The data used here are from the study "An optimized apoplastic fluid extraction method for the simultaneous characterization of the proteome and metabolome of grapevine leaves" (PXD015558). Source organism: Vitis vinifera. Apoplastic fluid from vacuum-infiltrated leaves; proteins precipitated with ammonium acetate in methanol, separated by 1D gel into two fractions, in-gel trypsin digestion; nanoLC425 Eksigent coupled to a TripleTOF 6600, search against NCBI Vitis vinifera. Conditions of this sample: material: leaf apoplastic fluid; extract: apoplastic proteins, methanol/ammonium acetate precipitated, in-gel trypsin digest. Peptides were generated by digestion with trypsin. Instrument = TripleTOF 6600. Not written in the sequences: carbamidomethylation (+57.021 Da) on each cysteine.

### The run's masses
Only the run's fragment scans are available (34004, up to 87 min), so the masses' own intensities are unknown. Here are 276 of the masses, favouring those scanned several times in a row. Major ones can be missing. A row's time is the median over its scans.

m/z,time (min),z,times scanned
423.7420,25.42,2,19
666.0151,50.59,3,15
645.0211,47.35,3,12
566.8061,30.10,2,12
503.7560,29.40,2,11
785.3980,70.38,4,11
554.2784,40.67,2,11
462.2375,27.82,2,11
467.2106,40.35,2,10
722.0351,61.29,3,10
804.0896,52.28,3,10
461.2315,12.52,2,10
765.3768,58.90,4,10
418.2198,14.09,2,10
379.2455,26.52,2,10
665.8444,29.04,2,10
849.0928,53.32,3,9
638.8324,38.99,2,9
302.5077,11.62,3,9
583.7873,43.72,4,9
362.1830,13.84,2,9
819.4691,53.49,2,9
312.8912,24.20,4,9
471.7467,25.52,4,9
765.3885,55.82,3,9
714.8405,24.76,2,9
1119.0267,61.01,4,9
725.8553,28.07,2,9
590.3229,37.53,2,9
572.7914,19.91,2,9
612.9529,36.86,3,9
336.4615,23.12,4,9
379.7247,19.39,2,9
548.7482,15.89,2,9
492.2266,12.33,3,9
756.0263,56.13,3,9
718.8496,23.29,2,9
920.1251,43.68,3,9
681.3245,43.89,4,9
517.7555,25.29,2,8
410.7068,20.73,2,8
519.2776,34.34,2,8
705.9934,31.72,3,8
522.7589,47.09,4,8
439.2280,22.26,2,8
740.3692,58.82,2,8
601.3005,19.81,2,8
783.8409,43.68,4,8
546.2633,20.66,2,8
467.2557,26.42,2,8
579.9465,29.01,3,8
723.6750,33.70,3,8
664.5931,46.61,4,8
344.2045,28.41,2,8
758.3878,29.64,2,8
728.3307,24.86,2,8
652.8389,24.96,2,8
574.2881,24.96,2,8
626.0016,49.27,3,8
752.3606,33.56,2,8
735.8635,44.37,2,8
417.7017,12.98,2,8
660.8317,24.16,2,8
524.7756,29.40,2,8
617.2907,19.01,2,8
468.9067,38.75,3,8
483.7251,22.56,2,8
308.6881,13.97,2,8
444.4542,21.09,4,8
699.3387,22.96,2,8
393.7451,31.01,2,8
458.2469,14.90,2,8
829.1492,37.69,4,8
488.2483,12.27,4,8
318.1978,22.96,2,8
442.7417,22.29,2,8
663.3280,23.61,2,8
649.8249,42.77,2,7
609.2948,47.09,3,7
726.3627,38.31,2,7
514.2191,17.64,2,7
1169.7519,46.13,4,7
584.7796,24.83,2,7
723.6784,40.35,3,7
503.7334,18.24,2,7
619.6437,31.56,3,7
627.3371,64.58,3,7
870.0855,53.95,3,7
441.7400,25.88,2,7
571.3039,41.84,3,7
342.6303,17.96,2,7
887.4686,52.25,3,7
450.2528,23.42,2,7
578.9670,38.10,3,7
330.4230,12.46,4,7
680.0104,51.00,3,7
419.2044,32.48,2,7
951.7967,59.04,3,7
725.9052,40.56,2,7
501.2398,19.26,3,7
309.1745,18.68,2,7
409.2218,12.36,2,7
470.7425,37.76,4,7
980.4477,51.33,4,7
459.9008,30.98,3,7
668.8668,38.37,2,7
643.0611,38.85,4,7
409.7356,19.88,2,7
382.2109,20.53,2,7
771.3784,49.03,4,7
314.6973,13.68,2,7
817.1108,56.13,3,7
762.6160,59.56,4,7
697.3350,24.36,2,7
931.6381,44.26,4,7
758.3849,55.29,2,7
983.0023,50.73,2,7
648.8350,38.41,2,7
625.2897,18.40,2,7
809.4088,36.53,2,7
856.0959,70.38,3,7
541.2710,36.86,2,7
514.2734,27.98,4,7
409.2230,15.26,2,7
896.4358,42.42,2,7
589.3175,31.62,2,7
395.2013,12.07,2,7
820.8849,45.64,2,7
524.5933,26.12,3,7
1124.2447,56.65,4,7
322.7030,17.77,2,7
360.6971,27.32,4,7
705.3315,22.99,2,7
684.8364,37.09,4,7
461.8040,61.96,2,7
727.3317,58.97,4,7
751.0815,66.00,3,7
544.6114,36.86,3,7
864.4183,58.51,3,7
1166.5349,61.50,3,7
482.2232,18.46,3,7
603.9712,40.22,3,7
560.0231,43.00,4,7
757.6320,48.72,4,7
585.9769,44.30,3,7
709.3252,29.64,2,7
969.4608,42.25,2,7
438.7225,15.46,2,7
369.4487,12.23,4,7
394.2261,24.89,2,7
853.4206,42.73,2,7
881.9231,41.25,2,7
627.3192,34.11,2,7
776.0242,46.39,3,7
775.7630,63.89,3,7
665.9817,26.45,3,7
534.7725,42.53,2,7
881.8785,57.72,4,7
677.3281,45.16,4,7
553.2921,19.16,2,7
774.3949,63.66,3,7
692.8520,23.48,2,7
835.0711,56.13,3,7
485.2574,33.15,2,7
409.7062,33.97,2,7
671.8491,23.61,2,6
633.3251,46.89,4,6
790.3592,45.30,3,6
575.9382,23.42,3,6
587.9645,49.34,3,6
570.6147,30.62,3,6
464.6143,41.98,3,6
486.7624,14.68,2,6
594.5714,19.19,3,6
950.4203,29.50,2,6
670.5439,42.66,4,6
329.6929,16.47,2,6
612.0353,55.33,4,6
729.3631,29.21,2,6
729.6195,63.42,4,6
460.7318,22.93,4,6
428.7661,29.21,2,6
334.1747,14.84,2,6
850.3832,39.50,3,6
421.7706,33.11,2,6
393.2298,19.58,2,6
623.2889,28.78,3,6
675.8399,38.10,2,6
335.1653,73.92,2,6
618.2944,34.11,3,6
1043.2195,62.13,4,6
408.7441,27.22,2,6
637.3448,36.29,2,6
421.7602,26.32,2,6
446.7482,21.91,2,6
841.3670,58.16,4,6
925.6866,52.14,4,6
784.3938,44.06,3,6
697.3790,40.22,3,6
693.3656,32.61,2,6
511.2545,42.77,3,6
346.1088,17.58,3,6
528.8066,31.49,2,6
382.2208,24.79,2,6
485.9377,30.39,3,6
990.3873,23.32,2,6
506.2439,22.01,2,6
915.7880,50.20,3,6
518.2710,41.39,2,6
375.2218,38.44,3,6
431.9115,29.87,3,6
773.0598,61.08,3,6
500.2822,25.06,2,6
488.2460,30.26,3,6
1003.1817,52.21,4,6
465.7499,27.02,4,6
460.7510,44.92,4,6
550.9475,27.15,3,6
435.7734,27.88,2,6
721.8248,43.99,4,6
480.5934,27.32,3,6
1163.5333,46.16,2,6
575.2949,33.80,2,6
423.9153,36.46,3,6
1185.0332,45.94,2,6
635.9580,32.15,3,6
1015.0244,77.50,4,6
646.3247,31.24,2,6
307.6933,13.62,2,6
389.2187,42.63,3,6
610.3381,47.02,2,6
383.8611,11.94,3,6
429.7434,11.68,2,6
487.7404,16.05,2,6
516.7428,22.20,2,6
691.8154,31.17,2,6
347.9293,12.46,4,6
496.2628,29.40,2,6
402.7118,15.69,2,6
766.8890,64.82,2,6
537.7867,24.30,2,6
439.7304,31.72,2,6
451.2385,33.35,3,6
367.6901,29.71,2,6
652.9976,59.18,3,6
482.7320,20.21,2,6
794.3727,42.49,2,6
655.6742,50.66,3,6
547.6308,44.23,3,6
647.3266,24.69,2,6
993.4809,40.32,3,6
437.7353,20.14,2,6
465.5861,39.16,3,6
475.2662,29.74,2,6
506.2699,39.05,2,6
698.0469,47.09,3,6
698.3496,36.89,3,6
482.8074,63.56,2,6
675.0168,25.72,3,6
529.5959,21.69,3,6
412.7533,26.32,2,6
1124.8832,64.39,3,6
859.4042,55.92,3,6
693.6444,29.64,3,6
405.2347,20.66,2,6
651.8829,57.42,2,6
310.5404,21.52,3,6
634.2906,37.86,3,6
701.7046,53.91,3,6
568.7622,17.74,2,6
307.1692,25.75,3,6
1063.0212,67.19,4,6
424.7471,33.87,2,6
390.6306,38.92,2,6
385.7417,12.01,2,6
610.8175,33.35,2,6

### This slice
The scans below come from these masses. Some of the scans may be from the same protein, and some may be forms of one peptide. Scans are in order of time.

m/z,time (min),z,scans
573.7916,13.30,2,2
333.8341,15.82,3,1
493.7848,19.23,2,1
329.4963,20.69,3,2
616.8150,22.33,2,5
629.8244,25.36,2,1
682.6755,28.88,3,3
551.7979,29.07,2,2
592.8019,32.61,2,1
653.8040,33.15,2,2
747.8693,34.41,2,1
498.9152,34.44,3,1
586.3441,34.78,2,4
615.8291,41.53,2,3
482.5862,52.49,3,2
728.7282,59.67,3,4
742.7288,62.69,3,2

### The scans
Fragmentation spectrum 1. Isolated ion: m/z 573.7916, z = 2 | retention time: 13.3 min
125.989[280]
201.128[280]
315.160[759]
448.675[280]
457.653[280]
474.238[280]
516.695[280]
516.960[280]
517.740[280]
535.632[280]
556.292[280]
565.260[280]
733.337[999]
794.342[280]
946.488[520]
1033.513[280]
Assignments:
| m/z | ion |
|---|---|
| 733.337 | y6 |
| 315.160 | b3 |
| 946.488 | y8 |
| 201.128 | b2 |
| 565.260 | precursor-NH3^2 |
| 1033.513 | y9 |
Best candidate: ISNVDEEGKR, more likely than not, 75%
Protein: Putative beta-D-xylosidase 5 (BXL5_5, A0A438GJP6), if the peptide is right

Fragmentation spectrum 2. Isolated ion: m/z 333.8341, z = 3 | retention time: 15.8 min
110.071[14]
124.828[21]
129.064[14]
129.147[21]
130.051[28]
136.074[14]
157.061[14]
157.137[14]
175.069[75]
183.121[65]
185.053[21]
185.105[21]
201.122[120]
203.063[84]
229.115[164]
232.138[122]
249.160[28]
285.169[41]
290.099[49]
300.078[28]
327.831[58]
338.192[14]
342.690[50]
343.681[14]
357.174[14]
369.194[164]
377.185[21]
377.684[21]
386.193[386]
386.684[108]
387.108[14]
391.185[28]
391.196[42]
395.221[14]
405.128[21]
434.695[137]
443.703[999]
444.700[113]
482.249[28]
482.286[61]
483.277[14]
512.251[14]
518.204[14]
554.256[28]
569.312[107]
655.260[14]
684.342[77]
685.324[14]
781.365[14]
Assignments:
| m/z | ion |
|---|---|
| 443.703 | y8^2 |
| 386.193 | y7^2 |
| 229.115 | b2 |
| 369.194 | y3 |
| 434.695 | y8-H2O^2 |
| 232.138 | y2 |
| 201.122 | a2 |
| 569.312 | y5 |
| 203.063 | internal DS |
| 684.342 | y6 |
| 175.069 | internal DS-CO |
| 482.286 | y4 |
| 327.831 | precursor-H2O^3 |
| 290.099 | internal SDS |
| 285.169 | y5^2 |
| 185.053 | internal DS-H2O |
| 185.105 | y3^2 |
| 377.185 | y7-H2O^2 |
| 377.684 | y7-NH3^2 |
| 405.128 | internal DSDS |
| 110.071 | H immonium |
| 518.204 | b5 |
Best candidate: LDSDSLHGR, almost certain, 99%
Protein: Alpha-L-arabinofuranosidase B arabinose-binding domain-containing protein (CK203_038973, A0A438HLQ2)

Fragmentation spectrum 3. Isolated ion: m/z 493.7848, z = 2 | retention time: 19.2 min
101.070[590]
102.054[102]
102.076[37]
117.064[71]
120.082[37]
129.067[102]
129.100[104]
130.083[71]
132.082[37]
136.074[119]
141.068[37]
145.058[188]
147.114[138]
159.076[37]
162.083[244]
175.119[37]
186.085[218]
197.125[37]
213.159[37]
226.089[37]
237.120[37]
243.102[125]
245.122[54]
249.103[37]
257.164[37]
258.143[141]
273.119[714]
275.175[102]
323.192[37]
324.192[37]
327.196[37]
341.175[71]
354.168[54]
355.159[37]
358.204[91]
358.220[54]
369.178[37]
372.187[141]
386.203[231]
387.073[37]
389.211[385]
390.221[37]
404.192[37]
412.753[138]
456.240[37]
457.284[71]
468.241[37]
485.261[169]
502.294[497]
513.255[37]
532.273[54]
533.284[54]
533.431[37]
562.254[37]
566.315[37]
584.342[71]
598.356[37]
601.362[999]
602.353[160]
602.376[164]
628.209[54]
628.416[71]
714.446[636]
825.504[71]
Assignments:
| m/z | ion |
|---|---|
| 601.362 | y5 |
| 273.119 | b3 |
| 714.446 | y6 |
| 101.070 | Q immonium |
| 502.294 | y4 |
| 389.211 | y3 |
| 386.203 | b4 |
| 186.085 | internal GQ |
| 145.058 | b2 |
| 485.261 | b5 |
| 602.376 | y5 M+1 |
| 258.143 | y2-NH3 |
| 372.187 | y3-NH3 |
| 147.114 | y1 |
| 129.100 | y1-H2O |
| 275.175 | y2 |
| 358.204 | a4 |
| 117.064 | a2 |
| 130.083 | y1-NH3 |
| 584.342 | y5-NH3 |
| 245.122 | a3 |
| 213.159 | internal IV |
| 327.196 | internal VLN |
| 369.178 | b4-NH3 |
| 390.221 | y3 M+1 |
| 468.241 | b5-NH3 |
| 598.356 | b6 |
Best candidate: SGQIVLNQK, almost certain, 99%
Protein: Alpha-L-arabinofuranosidase B arabinose-binding domain-containing protein (CK203_038973, A0A438HLQ2)

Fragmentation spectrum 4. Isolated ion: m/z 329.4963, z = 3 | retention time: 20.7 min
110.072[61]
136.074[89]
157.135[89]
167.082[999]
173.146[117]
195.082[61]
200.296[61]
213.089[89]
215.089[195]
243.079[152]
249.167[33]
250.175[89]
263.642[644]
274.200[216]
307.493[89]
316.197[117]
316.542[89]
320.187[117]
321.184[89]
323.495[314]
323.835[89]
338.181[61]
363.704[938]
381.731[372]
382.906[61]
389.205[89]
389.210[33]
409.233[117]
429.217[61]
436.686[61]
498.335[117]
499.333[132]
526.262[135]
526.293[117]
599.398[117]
Assignments:
| m/z | ion |
|---|---|
| 363.704 | y6^2 |
| 263.642 | y4^2 |
| 323.495 | precursor-H2O^3 |
| 243.079 | b2-H2O |
| 526.262 | y4 |
| 320.187 | y5^2 |
| 323.835 | precursor-H2O^3 M+1 |
| 110.072 | H immonium |
| 338.181 | internal SLH |
| 429.217 | y7^2 |
| 389.210 | y3 |
Best candidate: EMSLHDVR, almost certain, 99%
Protein: Alpha-L-arabinofuranosidase B arabinose-binding domain-containing protein (CK203_038973, A0A438HLQ2)

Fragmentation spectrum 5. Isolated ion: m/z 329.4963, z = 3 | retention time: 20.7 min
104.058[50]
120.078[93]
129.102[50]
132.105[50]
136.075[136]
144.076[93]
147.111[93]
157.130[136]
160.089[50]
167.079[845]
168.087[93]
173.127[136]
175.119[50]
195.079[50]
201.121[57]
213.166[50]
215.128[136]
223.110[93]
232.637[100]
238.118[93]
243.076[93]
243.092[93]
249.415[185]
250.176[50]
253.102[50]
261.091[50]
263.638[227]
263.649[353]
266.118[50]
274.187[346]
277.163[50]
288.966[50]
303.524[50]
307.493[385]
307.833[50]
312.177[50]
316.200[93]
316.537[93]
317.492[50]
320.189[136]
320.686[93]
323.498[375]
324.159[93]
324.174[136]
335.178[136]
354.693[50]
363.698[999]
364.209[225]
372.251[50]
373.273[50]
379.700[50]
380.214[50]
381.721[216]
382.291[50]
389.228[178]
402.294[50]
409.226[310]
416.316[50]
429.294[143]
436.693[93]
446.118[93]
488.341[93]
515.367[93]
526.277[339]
Same precursor as scan 4 and at about the same time. Shared peaks include scan 4's y4^2, y5^2 and y6^2.
Assignments:
| m/z | ion |
|---|---|
| 363.698 | y6^2 |
| 323.498 | precursor-H2O^3 |
| 274.187 | y2 |
| 526.277 | y4 |
| 263.638 | y4^2 |
| 320.189 | y5^2 |
| 243.076 | b2-H2O |
| 320.686 | y5^2 M+1 |
| 175.119 | y1 |
| 261.091 | b2 |
| 354.693 | y6-H2O^2 |
Best candidate: EMSLHDVR, almost certain, 99%
Protein: Alpha-L-arabinofuranosidase B arabinose-binding domain-containing protein (CK203_038973, A0A438HLQ2)

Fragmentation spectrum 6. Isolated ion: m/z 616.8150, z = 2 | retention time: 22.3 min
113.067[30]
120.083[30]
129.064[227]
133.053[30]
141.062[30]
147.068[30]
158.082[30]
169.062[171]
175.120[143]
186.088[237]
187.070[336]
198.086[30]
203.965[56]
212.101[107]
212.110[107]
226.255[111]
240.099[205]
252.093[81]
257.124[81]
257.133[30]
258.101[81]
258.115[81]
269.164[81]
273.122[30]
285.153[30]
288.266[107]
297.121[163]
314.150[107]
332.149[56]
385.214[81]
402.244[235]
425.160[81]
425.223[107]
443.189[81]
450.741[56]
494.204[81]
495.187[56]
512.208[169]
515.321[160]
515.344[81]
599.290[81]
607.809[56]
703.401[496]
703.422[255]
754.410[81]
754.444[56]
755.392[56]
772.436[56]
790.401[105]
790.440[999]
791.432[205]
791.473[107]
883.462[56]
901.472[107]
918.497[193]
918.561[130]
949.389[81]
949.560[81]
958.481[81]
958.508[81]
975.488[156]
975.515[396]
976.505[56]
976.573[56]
Assignments:
| m/z | ion |
|---|---|
| 790.440 | y7 |
| 703.401 | y6 |
| 975.515 | y9 |
| 187.070 | b2 |
| 186.088 | internal GQ |
| 402.244 | y3 |
| 129.064 | internal GA |
| 240.099 | b3-H2O |
| 791.432 | y7 M+1 |
| 918.497 | y8 |
| 169.062 | b2-H2O |
| 512.208 | b6-H2O |
| 297.121 | b4-H2O |
| 515.321 | y4 |
| 175.120 | y1 |
| 314.150 | internal GAGQ |
| 901.472 | y8-NH3 |
| 257.124 | internal AGQ |
| 258.115 | b3 |
| 385.214 | y3-NH3 |
| 443.189 | b5 |
| 958.508 | y9-NH3 |
| 450.741 | y8-H2O^2 |
| 607.809 | precursor-H2O^2 |
| 772.436 | y7-H2O |
| 976.505 | y9 M+1 |
| 273.122 | internal GQS |
Best candidate: EGAGQSSTINLR, almost certain, 99%
Protein: Alpha-L-arabinofuranosidase B arabinose-binding domain-containing protein (CK203_038973, A0A438HLQ2)

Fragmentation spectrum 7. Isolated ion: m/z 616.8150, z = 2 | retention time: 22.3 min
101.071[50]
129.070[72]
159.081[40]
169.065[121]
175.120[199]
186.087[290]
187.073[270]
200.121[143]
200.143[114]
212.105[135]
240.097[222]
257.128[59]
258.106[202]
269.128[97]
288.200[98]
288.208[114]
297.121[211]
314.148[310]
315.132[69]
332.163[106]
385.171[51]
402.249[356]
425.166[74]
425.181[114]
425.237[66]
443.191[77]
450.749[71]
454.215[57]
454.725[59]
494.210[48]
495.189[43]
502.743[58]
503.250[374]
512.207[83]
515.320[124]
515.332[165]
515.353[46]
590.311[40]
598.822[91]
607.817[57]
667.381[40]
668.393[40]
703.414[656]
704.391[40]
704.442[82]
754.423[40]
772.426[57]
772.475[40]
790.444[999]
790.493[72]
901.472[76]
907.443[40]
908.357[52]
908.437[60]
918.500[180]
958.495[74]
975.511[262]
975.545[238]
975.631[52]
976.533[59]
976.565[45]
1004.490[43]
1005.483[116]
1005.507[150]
The same precursor as scan 6 and at about the same time. The peaks in common include that scan's b5, y1, y3, y4, y6, y7, y8 and y9.
Assignments:
| m/z | ion |
|---|---|
| 790.444 | y7 |
| 703.414 | y6 |
| 402.249 | y3 |
| 314.148 | internal GAGQ |
| 186.087 | internal GQ |
| 187.073 | b2 |
| 975.511 | y9 |
| 240.097 | b3-H2O |
| 297.121 | b4-H2O |
| 258.106 | b3 |
| 175.120 | y1 |
| 918.500 | y8 |
| 515.332 | y4 |
| 169.065 | b2-H2O |
| 425.181 | b5-H2O |
| 288.200 | y2 |
| 512.207 | b6-H2O |
| 443.191 | b5 |
| 901.472 | y8-NH3 |
| 958.495 | y9-NH3 |
| 129.070 | internal GA |
| 450.749 | y8-H2O^2 |
| 315.132 | b4 |
| 257.128 | internal AGQ |
| 607.817 | precursor-H2O^2 |
| 772.426 | y7-H2O |
| 101.071 | Q immonium |
Best candidate: EGAGQSSTINLR, almost certain, 99%
Protein: Alpha-L-arabinofuranosidase B arabinose-binding domain-containing protein (CK203_038973, A0A438HLQ2)

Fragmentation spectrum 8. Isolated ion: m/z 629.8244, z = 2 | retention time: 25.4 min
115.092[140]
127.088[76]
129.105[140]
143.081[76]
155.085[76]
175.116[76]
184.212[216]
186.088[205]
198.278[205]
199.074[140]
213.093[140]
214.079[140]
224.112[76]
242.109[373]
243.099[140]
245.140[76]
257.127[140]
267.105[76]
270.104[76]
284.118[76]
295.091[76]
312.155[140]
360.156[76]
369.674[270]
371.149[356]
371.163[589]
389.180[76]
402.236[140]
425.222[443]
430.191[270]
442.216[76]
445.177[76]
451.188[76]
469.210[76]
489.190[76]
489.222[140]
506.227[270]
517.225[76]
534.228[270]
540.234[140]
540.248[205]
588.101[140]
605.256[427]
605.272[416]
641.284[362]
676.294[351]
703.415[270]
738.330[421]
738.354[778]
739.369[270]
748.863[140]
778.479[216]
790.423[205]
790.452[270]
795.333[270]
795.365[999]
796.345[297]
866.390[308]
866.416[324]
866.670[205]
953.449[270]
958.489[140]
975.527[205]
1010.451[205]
Assignments:
| m/z | ion |
|---|---|
| 703.415 | y6 |
| 790.452 | y7 |
| 953.449 | b10-H2O |
| 975.527 | y9 |
| 213.093 | b2 |
| 402.236 | y3 |
| 958.489 | y9-NH3 |
| 175.116 | y1 |
| 284.118 | b3 |
| 451.188 | b5-H2O |
| 469.210 | b5 |
Best candidate: (+26.02)-EGAGQSSTINLR, about even, 40%
Protein: Alpha-L-arabinofuranosidase B arabinose-binding domain-containing protein (CK203_038973, A0A438HLQ2), if the peptide is right

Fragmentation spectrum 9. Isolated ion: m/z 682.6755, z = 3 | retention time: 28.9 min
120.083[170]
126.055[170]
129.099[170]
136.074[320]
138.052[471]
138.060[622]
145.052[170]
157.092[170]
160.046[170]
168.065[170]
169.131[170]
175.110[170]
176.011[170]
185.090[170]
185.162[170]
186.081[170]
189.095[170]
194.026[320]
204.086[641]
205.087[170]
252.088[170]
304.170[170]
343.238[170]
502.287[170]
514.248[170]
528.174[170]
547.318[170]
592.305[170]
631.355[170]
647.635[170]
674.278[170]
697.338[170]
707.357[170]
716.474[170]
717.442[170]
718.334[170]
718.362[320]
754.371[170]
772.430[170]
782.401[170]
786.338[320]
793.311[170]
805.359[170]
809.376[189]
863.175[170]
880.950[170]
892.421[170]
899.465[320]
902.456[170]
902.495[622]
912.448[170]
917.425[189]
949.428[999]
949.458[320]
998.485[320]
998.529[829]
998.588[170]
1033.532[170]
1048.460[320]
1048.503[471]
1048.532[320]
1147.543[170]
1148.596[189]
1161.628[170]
Assignments:
| m/z | ion |
|---|---|
| 949.428 | y9 |
| 998.529 | b9 |
| 1048.503 | y10 |
| 786.338 | b7 |
| 899.465 | b8 |
| 917.425 | y17^2 |
| 185.162 | a2 |
| 502.287 | y4 |
| 718.334 | y6 |
| 805.359 | y7 |
| 892.421 | y8 |
| 1147.543 | y11 |
Best candidate: LVM(+15.99)GMHTLVVGSSSEQQAR, about even, 50% or LVMGM(+15.99)HTLVVGSSSEQQAR, about even, 45%
The doubt is over which residue is modified.
Protein: Putative beta-D-xylosidase 5 (BXL5_5, A0A438GJP6)

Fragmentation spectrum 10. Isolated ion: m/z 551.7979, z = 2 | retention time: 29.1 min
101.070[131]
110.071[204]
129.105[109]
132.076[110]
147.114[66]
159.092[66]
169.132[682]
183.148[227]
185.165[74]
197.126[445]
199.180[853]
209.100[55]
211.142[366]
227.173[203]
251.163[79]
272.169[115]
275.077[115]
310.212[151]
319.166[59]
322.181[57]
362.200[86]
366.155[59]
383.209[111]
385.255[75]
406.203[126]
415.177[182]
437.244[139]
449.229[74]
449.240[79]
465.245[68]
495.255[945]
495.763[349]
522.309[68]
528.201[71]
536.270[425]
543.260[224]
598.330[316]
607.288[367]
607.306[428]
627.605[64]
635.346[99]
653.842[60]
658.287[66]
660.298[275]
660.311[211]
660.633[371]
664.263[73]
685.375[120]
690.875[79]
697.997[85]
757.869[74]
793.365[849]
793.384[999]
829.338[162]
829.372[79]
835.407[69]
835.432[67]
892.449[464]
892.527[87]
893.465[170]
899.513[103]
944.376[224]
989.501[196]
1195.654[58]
Assignments:
| m/z | ion |
|---|---|
| 793.384 | y8 |
| 495.255 | y10^2 |
| 892.449 | y9 |
| 607.306 | y7 |
| 536.270 | y6 |
| 211.142 | b2 |
| 495.763 | y10^2 M+1 |
| 183.148 | a2 |
| 989.501 | y10 |
| 893.465 | y9 M+1 |
| 310.212 | b3 |
| 383.209 | internal PVW |
| 129.105 | y1-H2O |
| 362.200 | y4 |
| 449.240 | y5 |
| 147.114 | y1 |
| 159.092 | W immonium |
Best candidate: IPVWASSSGAK, almost certain, 99%
Protein: Alpha-L-arabinofuranosidase B arabinose-binding domain-containing protein (CK203_038973, A0A438HLQ2)

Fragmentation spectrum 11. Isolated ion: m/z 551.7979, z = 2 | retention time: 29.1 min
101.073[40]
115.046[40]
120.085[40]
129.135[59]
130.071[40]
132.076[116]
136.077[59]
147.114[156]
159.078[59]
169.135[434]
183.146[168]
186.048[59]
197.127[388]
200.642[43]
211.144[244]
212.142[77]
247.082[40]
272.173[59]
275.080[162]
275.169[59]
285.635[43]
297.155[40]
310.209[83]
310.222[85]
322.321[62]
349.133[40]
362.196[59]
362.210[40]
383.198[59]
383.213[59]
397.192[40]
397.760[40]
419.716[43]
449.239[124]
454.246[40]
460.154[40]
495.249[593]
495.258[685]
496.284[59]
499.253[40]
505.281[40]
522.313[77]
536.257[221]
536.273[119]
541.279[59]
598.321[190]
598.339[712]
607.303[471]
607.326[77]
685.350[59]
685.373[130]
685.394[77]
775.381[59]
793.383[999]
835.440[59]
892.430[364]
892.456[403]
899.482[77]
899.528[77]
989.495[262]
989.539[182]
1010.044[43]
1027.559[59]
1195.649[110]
The same precursor as scan 10 and at about the same time. Recurring here: that scan's y4, y5, y6, y7, y8, y9, y10 and y10^2.
Assignments:
| m/z | ion |
|---|---|
| 793.383 | y8 |
| 495.258 | y10^2 |
| 607.303 | y7 |
| 169.135 | internal PV-CO |
| 892.456 | y9 |
| 197.127 | internal PV |
| 989.495 | y10 |
| 211.144 | b2 |
| 183.146 | a2 |
| 147.114 | y1 |
| 449.239 | y5 |
| 536.273 | y6 |
| 310.209 | b3 |
| 159.078 | internal AS |
| 275.169 | y3 |
| 383.213 | internal PVW |
| 496.284 | b4 |
| 541.279 | internal PVWAS |
| 775.381 | y8-H2O |
| 362.210 | y4 |
| 397.192 | y8^2 |
| 454.246 | internal PVWA |
Best candidate: IPVWASSSGAK, almost certain, 99%
Protein: Alpha-L-arabinofuranosidase B arabinose-binding domain-containing protein (CK203_038973, A0A438HLQ2)

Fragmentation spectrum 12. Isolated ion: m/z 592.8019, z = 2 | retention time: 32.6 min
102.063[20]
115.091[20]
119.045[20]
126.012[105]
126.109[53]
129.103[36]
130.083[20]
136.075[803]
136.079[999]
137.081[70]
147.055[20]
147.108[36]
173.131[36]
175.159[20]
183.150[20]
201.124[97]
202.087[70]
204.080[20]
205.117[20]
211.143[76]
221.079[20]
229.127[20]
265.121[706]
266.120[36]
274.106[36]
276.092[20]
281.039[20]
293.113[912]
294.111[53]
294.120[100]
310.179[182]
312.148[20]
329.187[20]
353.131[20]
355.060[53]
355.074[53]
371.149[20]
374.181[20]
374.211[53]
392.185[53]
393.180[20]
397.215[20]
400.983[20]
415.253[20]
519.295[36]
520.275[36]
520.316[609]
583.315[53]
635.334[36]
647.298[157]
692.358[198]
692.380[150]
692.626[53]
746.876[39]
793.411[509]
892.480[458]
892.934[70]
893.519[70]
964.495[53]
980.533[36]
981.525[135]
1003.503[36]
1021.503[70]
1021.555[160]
Assignments:
| m/z | ion |
|---|---|
| 293.113 | b2 |
| 136.075 | Y immonium |
| 265.121 | a2 |
| 520.316 | y4 |
| 793.411 | y7 |
| 892.480 | y8 |
| 692.358 | y6 |
| 310.179 | y2 |
| 294.120 | b2 M+1 |
| 201.124 | internal VT |
| 211.143 | internal PL |
| 137.081 | Y immonium M+1 |
| 1021.503 | y9 |
| 294.111 | b2 M+1 |
| 374.211 | internal PLY |
| 392.185 | b3 |
| 129.103 | y1-H2O |
| 147.108 | y1 |
| 173.131 | internal VT-CO |
| 266.120 | a2 M+1 |
| 274.106 | internal TGD |
| 635.334 | y5 |
| 1003.503 | y9-H2O |
| 130.083 | y1-NH3 |
| 183.150 | internal PL-CO |
| 374.181 | b3-H2O |
| 397.215 | y7^2 |
Best candidate: YEVTGDPLYK, highly likely, 90%
Protein: Alpha-L-arabinofuranosidase B arabinose-binding domain-containing protein (CK203_038973, A0A438HLQ2)

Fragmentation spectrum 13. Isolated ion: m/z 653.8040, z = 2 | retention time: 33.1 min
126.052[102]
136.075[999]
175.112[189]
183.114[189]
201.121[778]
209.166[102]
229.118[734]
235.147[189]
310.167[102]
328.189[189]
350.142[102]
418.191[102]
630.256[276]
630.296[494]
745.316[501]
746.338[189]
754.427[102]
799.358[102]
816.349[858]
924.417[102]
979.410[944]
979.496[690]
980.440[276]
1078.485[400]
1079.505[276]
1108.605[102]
Assignments:
| m/z | ion |
|---|---|
| 136.075 | Y immonium |
| 979.410 | y7 |
| 816.349 | y6 |
| 201.121 | a2 |
| 229.118 | b2 |
| 745.316 | y5 |
| 630.296 | y4 |
| 1078.485 | y8 |
| 1079.505 | y8 M+1 |
| 328.189 | b3 |
Best candidate: EVVYADYYER, almost certain, 99%
Protein: Alpha-L-arabinofuranosidase B arabinose-binding domain-containing protein (CK203_038973, A0A438HLQ2)

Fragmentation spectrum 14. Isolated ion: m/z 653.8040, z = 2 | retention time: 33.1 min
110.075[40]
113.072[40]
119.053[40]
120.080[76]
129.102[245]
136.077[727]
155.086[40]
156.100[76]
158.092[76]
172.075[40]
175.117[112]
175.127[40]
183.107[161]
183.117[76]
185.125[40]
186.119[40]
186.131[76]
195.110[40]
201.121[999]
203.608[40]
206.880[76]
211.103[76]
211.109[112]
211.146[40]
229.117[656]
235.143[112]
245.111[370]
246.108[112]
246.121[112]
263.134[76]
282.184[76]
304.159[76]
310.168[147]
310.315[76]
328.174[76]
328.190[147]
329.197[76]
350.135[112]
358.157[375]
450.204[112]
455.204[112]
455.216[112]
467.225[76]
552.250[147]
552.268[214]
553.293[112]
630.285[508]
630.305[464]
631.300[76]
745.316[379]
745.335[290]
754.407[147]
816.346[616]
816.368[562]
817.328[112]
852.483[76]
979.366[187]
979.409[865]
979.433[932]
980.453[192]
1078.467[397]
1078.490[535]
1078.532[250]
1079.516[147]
Same precursor as scan 13 and at about the same time. Recurring here: that scan's b2, b3, y4, y5, y6, y7 and y8.
Assignments:
| m/z | ion |
|---|---|
| 201.121 | a2 |
| 979.409 | y7 |
| 136.077 | Y immonium |
| 229.117 | b2 |
| 816.346 | y6 |
| 1078.490 | y8 |
| 630.285 | y4 |
| 745.316 | y5 |
| 328.190 | b3 |
| 175.117 | y1 |
| 211.109 | b2-H2O |
| 235.143 | internal VY-CO |
| 350.135 | internal YAD |
| 158.092 | y1-NH3 |
| 263.134 | internal VY |
| 304.159 | y2 |
| 329.197 | b3 M+1 |
| 467.225 | y3 |
Best candidate: EVVYADYYER, almost certain, 99%
Protein: Alpha-L-arabinofuranosidase B arabinose-binding domain-containing protein (CK203_038973, A0A438HLQ2)

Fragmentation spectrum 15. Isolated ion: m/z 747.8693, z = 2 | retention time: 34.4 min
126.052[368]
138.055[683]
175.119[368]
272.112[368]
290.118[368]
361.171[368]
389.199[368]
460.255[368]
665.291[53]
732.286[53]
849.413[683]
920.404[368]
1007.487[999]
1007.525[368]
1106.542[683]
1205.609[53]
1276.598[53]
Assignments:
| m/z | ion |
|---|---|
| 1007.487 | y9 |
| 849.413 | y7 |
| 1106.542 | y10 |
| 272.112 | b3-H2O |
| 290.118 | b3 |
| 389.199 | b4 |
| 665.291 | y5 |
| 1205.609 | y11 |
Best candidate: MSAVVSALATCQEK, highly likely, 90%
Protein: Alpha-L-arabinofuranosidase B arabinose-binding domain-containing protein (CK203_038973, A0A438HLQ2)

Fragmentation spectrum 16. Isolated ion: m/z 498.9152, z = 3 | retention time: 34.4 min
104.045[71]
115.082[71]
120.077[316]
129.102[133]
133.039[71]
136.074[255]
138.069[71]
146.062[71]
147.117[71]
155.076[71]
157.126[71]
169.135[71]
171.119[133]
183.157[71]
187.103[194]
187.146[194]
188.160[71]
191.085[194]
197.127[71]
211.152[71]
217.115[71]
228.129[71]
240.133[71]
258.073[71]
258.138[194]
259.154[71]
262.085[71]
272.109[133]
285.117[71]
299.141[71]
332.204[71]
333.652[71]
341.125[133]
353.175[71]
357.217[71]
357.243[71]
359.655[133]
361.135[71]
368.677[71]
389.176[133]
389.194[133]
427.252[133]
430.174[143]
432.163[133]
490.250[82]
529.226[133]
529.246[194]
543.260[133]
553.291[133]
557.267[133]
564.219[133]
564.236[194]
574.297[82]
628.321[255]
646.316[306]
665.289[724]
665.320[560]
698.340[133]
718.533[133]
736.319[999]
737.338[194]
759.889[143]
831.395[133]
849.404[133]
The same neutral mass as scan 15, in a different charge state and at about the same time. Recurring here: scan 15's b4, y5 and y7.
Assignments:
| m/z | ion |
|---|---|
| 736.319 | y6 |
| 665.289 | y5 |
| 646.316 | b7 |
| 628.321 | b7-H2O |
| 191.085 | a2 |
| 258.138 | y2-H2O |
| 564.236 | y4 |
| 129.102 | y1-H2O |
| 272.109 | b3-H2O |
| 359.655 | y6-H2O^2 |
| 389.194 | b4 |
| 557.267 | b6-H2O |
| 831.395 | y7-H2O |
| 849.404 | y7 |
| 133.039 | C(cam) immonium |
| 147.117 | y1 |
| 357.217 | internal SAVV |
| 368.677 | y6^2 |
Best candidate: MSAVVSALATCQEK, highly likely, 90%
Protein: Alpha-L-arabinofuranosidase B arabinose-binding domain-containing protein (CK203_038973, A0A438HLQ2)

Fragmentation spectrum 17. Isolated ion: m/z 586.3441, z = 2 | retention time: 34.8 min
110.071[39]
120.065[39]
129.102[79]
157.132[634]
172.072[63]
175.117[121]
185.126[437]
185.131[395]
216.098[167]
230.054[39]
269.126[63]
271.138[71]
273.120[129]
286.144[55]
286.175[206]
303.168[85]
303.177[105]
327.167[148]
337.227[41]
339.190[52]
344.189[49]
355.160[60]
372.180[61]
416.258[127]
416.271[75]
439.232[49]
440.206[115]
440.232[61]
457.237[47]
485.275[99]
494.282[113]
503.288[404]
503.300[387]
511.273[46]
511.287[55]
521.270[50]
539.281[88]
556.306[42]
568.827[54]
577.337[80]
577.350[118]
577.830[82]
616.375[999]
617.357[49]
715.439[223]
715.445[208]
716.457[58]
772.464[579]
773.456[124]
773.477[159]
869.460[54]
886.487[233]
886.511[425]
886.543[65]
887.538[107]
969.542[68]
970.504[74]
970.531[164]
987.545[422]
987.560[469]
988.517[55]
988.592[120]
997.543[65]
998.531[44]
Assignments:
| m/z | ion |
|---|---|
| 616.375 | y5 |
| 157.132 | a2 |
| 772.464 | y7 |
| 987.560 | y9 |
| 185.126 | b2 |
| 886.511 | y8 |
| 503.288 | y4 |
| 715.445 | y6 |
| 286.175 | b3 |
| 216.098 | internal TN |
| 970.531 | y9-NH3 |
| 773.477 | y7 M+1 |
| 273.120 | internal TNG |
| 416.258 | y3 |
| 773.456 | y7 M+1 |
| 175.117 | y1 |
| 440.206 | b5-NH3 |
| 494.282 | y9^2 |
| 303.177 | y2 |
| 485.275 | y4-H2O |
| 539.281 | b6-NH3 |
| 577.830 | precursor-NH3^2 |
| 577.337 | precursor-H2O^2 |
| 271.138 | internal NGV |
| 969.542 | y9-H2O |
| 997.543 | b10 |
| 172.072 | internal NG |
| 372.180 | internal TNGV |
| 716.457 | y6 M+1 |
| 286.144 | y2-NH3 |
| 869.460 | y8-NH3 |
| 439.232 | b5-H2O |
| 457.237 | b5 |
| 998.531 | b10 M+1 |
| 556.306 | b6 |
Best candidate: ALTNGVLSIQR, almost certain, 99%
Protein: Alpha-L-arabinofuranosidase B arabinose-binding domain-containing protein (CK203_038973, A0A438HLQ2)

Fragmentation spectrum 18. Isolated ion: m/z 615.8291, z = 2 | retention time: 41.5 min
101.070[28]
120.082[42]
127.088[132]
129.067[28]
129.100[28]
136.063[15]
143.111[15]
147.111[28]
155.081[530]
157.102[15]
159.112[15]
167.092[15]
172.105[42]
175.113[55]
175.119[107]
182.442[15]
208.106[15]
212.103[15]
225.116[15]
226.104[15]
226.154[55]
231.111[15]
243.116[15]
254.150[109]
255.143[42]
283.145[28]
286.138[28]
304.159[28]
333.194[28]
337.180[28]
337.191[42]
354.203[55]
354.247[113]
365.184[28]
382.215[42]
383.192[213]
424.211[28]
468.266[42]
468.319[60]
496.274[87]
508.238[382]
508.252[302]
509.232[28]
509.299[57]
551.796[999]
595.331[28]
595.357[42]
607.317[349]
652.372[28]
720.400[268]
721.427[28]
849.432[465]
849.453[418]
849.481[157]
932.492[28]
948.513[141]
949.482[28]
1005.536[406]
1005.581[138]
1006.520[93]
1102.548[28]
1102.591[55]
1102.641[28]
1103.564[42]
Assignments:
| m/z | ion |
|---|---|
| 551.796 | y10^2 |
| 155.081 | internal PG |
| 849.453 | y7 |
| 1005.536 | y9 |
| 607.317 | y5 |
| 508.252 | y4 |
| 720.400 | y6 |
| 383.192 | internal PGVE |
| 948.513 | y8 |
| 127.088 | internal PG-CO |
| 254.150 | internal PGV |
| 175.119 | y1 |
| 496.274 | internal PGVEL |
| 1102.591 | y10 |
| 120.082 | F immonium |
| 255.143 | a4 |
| 382.215 | b5 |
| 101.070 | a2 |
| 129.067 | b2 |
| 283.145 | b4 |
| 286.138 | internal GVE |
| 304.159 | y2 |
| 208.106 | b3-H2O |
Best candidate: GAPGVELVGFER, almost certain, 99%
Protein: Putative beta-D-xylosidase 5 (BXL5_5, A0A438GJP6)

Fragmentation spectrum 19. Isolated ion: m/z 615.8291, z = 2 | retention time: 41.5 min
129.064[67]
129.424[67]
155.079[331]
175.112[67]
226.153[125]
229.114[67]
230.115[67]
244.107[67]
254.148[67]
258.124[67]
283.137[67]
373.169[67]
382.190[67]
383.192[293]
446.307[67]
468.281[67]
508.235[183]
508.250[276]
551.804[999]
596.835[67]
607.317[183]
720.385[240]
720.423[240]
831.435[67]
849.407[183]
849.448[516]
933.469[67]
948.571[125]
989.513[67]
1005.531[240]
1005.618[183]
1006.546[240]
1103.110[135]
The same precursor as scan 18 and at about the same time. Recurring here: that scan's b2, b4, y4, y5, y6, y7, y9 and y10^2.
Assignments:
| m/z | ion |
|---|---|
| 551.804 | y10^2 |
| 849.448 | y7 |
| 155.079 | internal PG |
| 383.192 | internal PGVE |
| 508.250 | y4 |
| 720.385 | y6 |
| 1005.531 | y9 |
| 1006.546 | y9 M+1 |
| 607.317 | y5 |
| 129.064 | b2 |
| 175.112 | y1 |
| 229.114 | internal VE |
| 254.148 | internal PGV |
| 283.137 | b4 |
| 831.435 | y7-H2O |
Best candidate: GAPGVELVGFER, almost certain, 99%
Protein: Putative beta-D-xylosidase 5 (BXL5_5, A0A438GJP6)

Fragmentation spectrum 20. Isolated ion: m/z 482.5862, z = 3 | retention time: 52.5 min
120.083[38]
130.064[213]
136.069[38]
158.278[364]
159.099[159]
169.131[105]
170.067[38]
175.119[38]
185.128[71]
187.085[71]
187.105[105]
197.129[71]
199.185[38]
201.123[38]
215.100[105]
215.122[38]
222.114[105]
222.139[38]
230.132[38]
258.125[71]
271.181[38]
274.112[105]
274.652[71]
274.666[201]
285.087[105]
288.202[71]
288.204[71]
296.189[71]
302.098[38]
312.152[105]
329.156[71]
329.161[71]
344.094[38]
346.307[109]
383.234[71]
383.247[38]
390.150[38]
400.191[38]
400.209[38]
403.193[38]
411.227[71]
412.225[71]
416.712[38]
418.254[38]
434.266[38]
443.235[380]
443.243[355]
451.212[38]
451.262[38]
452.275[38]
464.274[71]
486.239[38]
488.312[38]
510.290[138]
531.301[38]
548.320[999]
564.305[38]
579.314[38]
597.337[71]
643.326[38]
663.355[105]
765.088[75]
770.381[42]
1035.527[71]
Assignments:
| m/z | ion |
|---|---|
| 548.320 | y4 |
| 274.666 | y4^2 |
| 510.290 | b5 |
| 187.105 | a2 |
| 215.100 | b2 |
| 312.152 | b3 |
| 663.355 | y5 |
| 288.204 | y2 |
| 383.234 | a4 |
| 411.227 | b4 |
| 597.337 | b6 |
| 1035.527 | y8 |
| 175.119 | y1 |
| 271.181 | y2-NH3 |
| 416.712 | y6-NH3^2 |
| 451.262 | y3 |
| 531.301 | y4-NH3 |
| 579.314 | b6-H2O |
Best candidate: VDPVVSWDPYLR, almost certain, 99%
Protein: Alpha-L-arabinofuranosidase B arabinose-binding domain-containing protein (CK203_038973, A0A438HLQ2)

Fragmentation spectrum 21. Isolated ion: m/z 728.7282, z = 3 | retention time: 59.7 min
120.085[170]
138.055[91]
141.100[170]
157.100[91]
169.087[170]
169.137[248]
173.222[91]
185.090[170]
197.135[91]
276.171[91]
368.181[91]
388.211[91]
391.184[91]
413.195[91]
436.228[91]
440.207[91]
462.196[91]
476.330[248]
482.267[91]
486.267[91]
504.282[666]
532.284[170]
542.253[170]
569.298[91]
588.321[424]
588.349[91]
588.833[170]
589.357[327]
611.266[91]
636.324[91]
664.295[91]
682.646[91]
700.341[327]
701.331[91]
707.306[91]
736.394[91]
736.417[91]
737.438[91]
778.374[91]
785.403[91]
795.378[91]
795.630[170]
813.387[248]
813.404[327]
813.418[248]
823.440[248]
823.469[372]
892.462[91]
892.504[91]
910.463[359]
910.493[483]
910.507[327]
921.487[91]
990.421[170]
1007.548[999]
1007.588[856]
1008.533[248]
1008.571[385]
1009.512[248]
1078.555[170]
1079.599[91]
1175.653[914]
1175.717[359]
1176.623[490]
Assignments:
| m/z | ion |
|---|---|
| 1007.548 | y9 |
| 1175.653 | y11 |
| 504.282 | y9^2 |
| 910.493 | y8 |
| 588.321 | y11^2 |
| 823.469 | y7 |
| 910.463 | b9 |
| 589.357 | y5 |
| 700.341 | b7 |
| 813.404 | b8 |
| 1009.512 | b10 |
| 185.090 | internal PS |
| 588.833 | y11^2 M+1 |
| 1078.555 | y10 |
| 157.100 | internal PS-CO |
| 276.171 | y2 |
| 368.181 | b4-H2O |
| 440.207 | b5-NH3 |
| 736.417 | y6 |
| 785.403 | a8 |
| 795.378 | b8-H2O |
| 892.462 | b9-H2O |
| 892.504 | y8-H2O |
Best candidate: ASINAQDLPVPAPSSFLSLTR, almost certain, 99%
Protein: Alpha-L-arabinofuranosidase B arabinose-binding domain-containing protein (CK203_038973, A0A438HLQ2)

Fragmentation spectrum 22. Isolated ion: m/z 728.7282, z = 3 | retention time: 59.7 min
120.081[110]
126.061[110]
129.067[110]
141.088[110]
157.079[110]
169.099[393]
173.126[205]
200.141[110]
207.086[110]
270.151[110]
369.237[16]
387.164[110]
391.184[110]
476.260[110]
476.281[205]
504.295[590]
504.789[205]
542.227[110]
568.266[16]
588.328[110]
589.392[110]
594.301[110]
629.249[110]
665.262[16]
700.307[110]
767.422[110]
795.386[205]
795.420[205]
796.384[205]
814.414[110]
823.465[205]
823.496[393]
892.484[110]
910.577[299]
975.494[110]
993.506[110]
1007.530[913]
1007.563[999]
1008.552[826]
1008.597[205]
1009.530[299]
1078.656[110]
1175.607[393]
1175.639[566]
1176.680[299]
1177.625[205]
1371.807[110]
Same precursor as scan 21 and at about the same time. The peaks in common include that scan's b10, y7, y9, y11 and y11^2.
Assignments:
| m/z | ion |
|---|---|
| 1007.563 | y9 |
| 1008.552 | y9 M+1 |
| 504.295 | y9^2 |
| 1175.639 | y11 |
| 1009.530 | b10 |
| 476.281 | y4 |
| 504.789 | y9^2 M+1 |
| 795.386 | b8-H2O |
| 796.384 | b8-NH3 |
| 823.465 | y7 |
| 1177.625 | b12 |
| 120.081 | F immonium |
| 588.328 | y11^2 |
| 700.307 | b7 |
| 1371.807 | y13 |
| 568.266 | b6-NH3 |
Best candidate: ASINAQDLPVPAPSSFLSLTR, highly likely, 90%
Protein: Alpha-L-arabinofuranosidase B arabinose-binding domain-containing protein (CK203_038973, A0A438HLQ2)

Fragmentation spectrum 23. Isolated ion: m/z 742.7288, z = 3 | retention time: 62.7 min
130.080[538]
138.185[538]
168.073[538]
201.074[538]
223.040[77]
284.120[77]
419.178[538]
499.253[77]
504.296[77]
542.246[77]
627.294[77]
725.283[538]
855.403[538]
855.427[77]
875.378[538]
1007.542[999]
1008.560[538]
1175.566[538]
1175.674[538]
Assignments:
| m/z | ion |
|---|---|
| 1007.542 | y9 |
| 725.283 | b7-NH3 |
| 1008.560 | y9 M+1 |
| 1175.674 | y11 |
| 499.253 | b5 |
| 504.296 | y9^2 |
| 627.294 | b6 |
| 855.427 | b8 |
Best candidate: (+42.01)-ASINAQDLPVPAPSSFLSLTR, less likely, 30%
Protein: Alpha-L-arabinofuranosidase B arabinose-binding domain-containing protein (CK203_038973, A0A438HLQ2), if the peptide is right

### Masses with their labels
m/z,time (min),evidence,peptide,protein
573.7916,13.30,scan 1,ISNVDEEGKR (uncertain),"Putative beta-D-xylosidase 5 (A0A438GJP6), if the peptide is right"
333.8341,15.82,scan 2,LDSDSLHGR,Alpha-L-arabinofuranosidase B arabinose-binding domain-containing protein (A0A438HLQ2)
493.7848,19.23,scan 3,SGQIVLNQK,Alpha-L-arabinofuranosidase B arabinose-binding domain-containing protein (A0A438HLQ2)
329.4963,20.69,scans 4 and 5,EMSLHDVR,Alpha-L-arabinofuranosidase B arabinose-binding domain-containing protein (A0A438HLQ2)
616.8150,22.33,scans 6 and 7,EGAGQSSTINLR,Alpha-L-arabinofuranosidase B arabinose-binding domain-containing protein (A0A438HLQ2)
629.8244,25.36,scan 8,(+26.02)-EGAGQSSTINLR (only a guess),"Alpha-L-arabinofuranosidase B arabinose-binding domain-containing protein (A0A438HLQ2), if the peptide is right"
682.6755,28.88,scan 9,LVM(+15.99)GMHTLVVGSSSEQQAR (site uncertain),Putative beta-D-xylosidase 5 (A0A438GJP6)
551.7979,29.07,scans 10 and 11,IPVWASSSGAK,Alpha-L-arabinofuranosidase B arabinose-binding domain-containing protein (A0A438HLQ2)
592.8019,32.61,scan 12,YEVTGDPLYK,Alpha-L-arabinofuranosidase B arabinose-binding domain-containing protein (A0A438HLQ2)
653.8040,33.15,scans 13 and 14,EVVYADYYER,Alpha-L-arabinofuranosidase B arabinose-binding domain-containing protein (A0A438HLQ2)
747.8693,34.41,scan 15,MSAVVSALATCQEK,Alpha-L-arabinofuranosidase B arabinose-binding domain-containing protein (A0A438HLQ2)
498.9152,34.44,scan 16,MSAVVSALATCQEK,Alpha-L-arabinofuranosidase B arabinose-binding domain-containing protein (A0A438HLQ2)
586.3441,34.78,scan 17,ALTNGVLSIQR,Alpha-L-arabinofuranosidase B arabinose-binding domain-containing protein (A0A438HLQ2)
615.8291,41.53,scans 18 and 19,GAPGVELVGFER,Putative beta-D-xylosidase 5 (A0A438GJP6)
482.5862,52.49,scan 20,VDPVVSWDPYLR,Alpha-L-arabinofuranosidase B arabinose-binding domain-containing protein (A0A438HLQ2)
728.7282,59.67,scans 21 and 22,ASINAQDLPVPAPSSFLSLTR,Alpha-L-arabinofuranosidase B arabinose-binding domain-containing protein (A0A438HLQ2)
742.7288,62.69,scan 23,(+42.01)-ASINAQDLPVPAPSSFLSLTR (only a guess),"Alpha-L-arabinofuranosidase B arabinose-binding domain-containing protein (A0A438HLQ2), if the peptide is right"

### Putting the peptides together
- Scans 2, 3, 4, 5, 6, 7, 10, 11, 12, 13, 14, 15, 16, 17, 20, 21 and 22: 11 peptides of Alpha-L-arabinofuranosidase B arabinose-binding domain-containing protein (CK203_038973, A0A438HLQ2). These scans cover residues 106-122, 194-207, 495-504, 567-587, 663-683 and 692-735 of its 1007 residues. Scans 8 and 23 may belong here too.
- Scans 9, 18 and 19: 2 peptides of Putative beta-D-xylosidase 5 (BXL5_5, A0A438GJP6). These scans cover residues 742-753 and 785-803 of its 949 residues. Scan 1 may belong here too.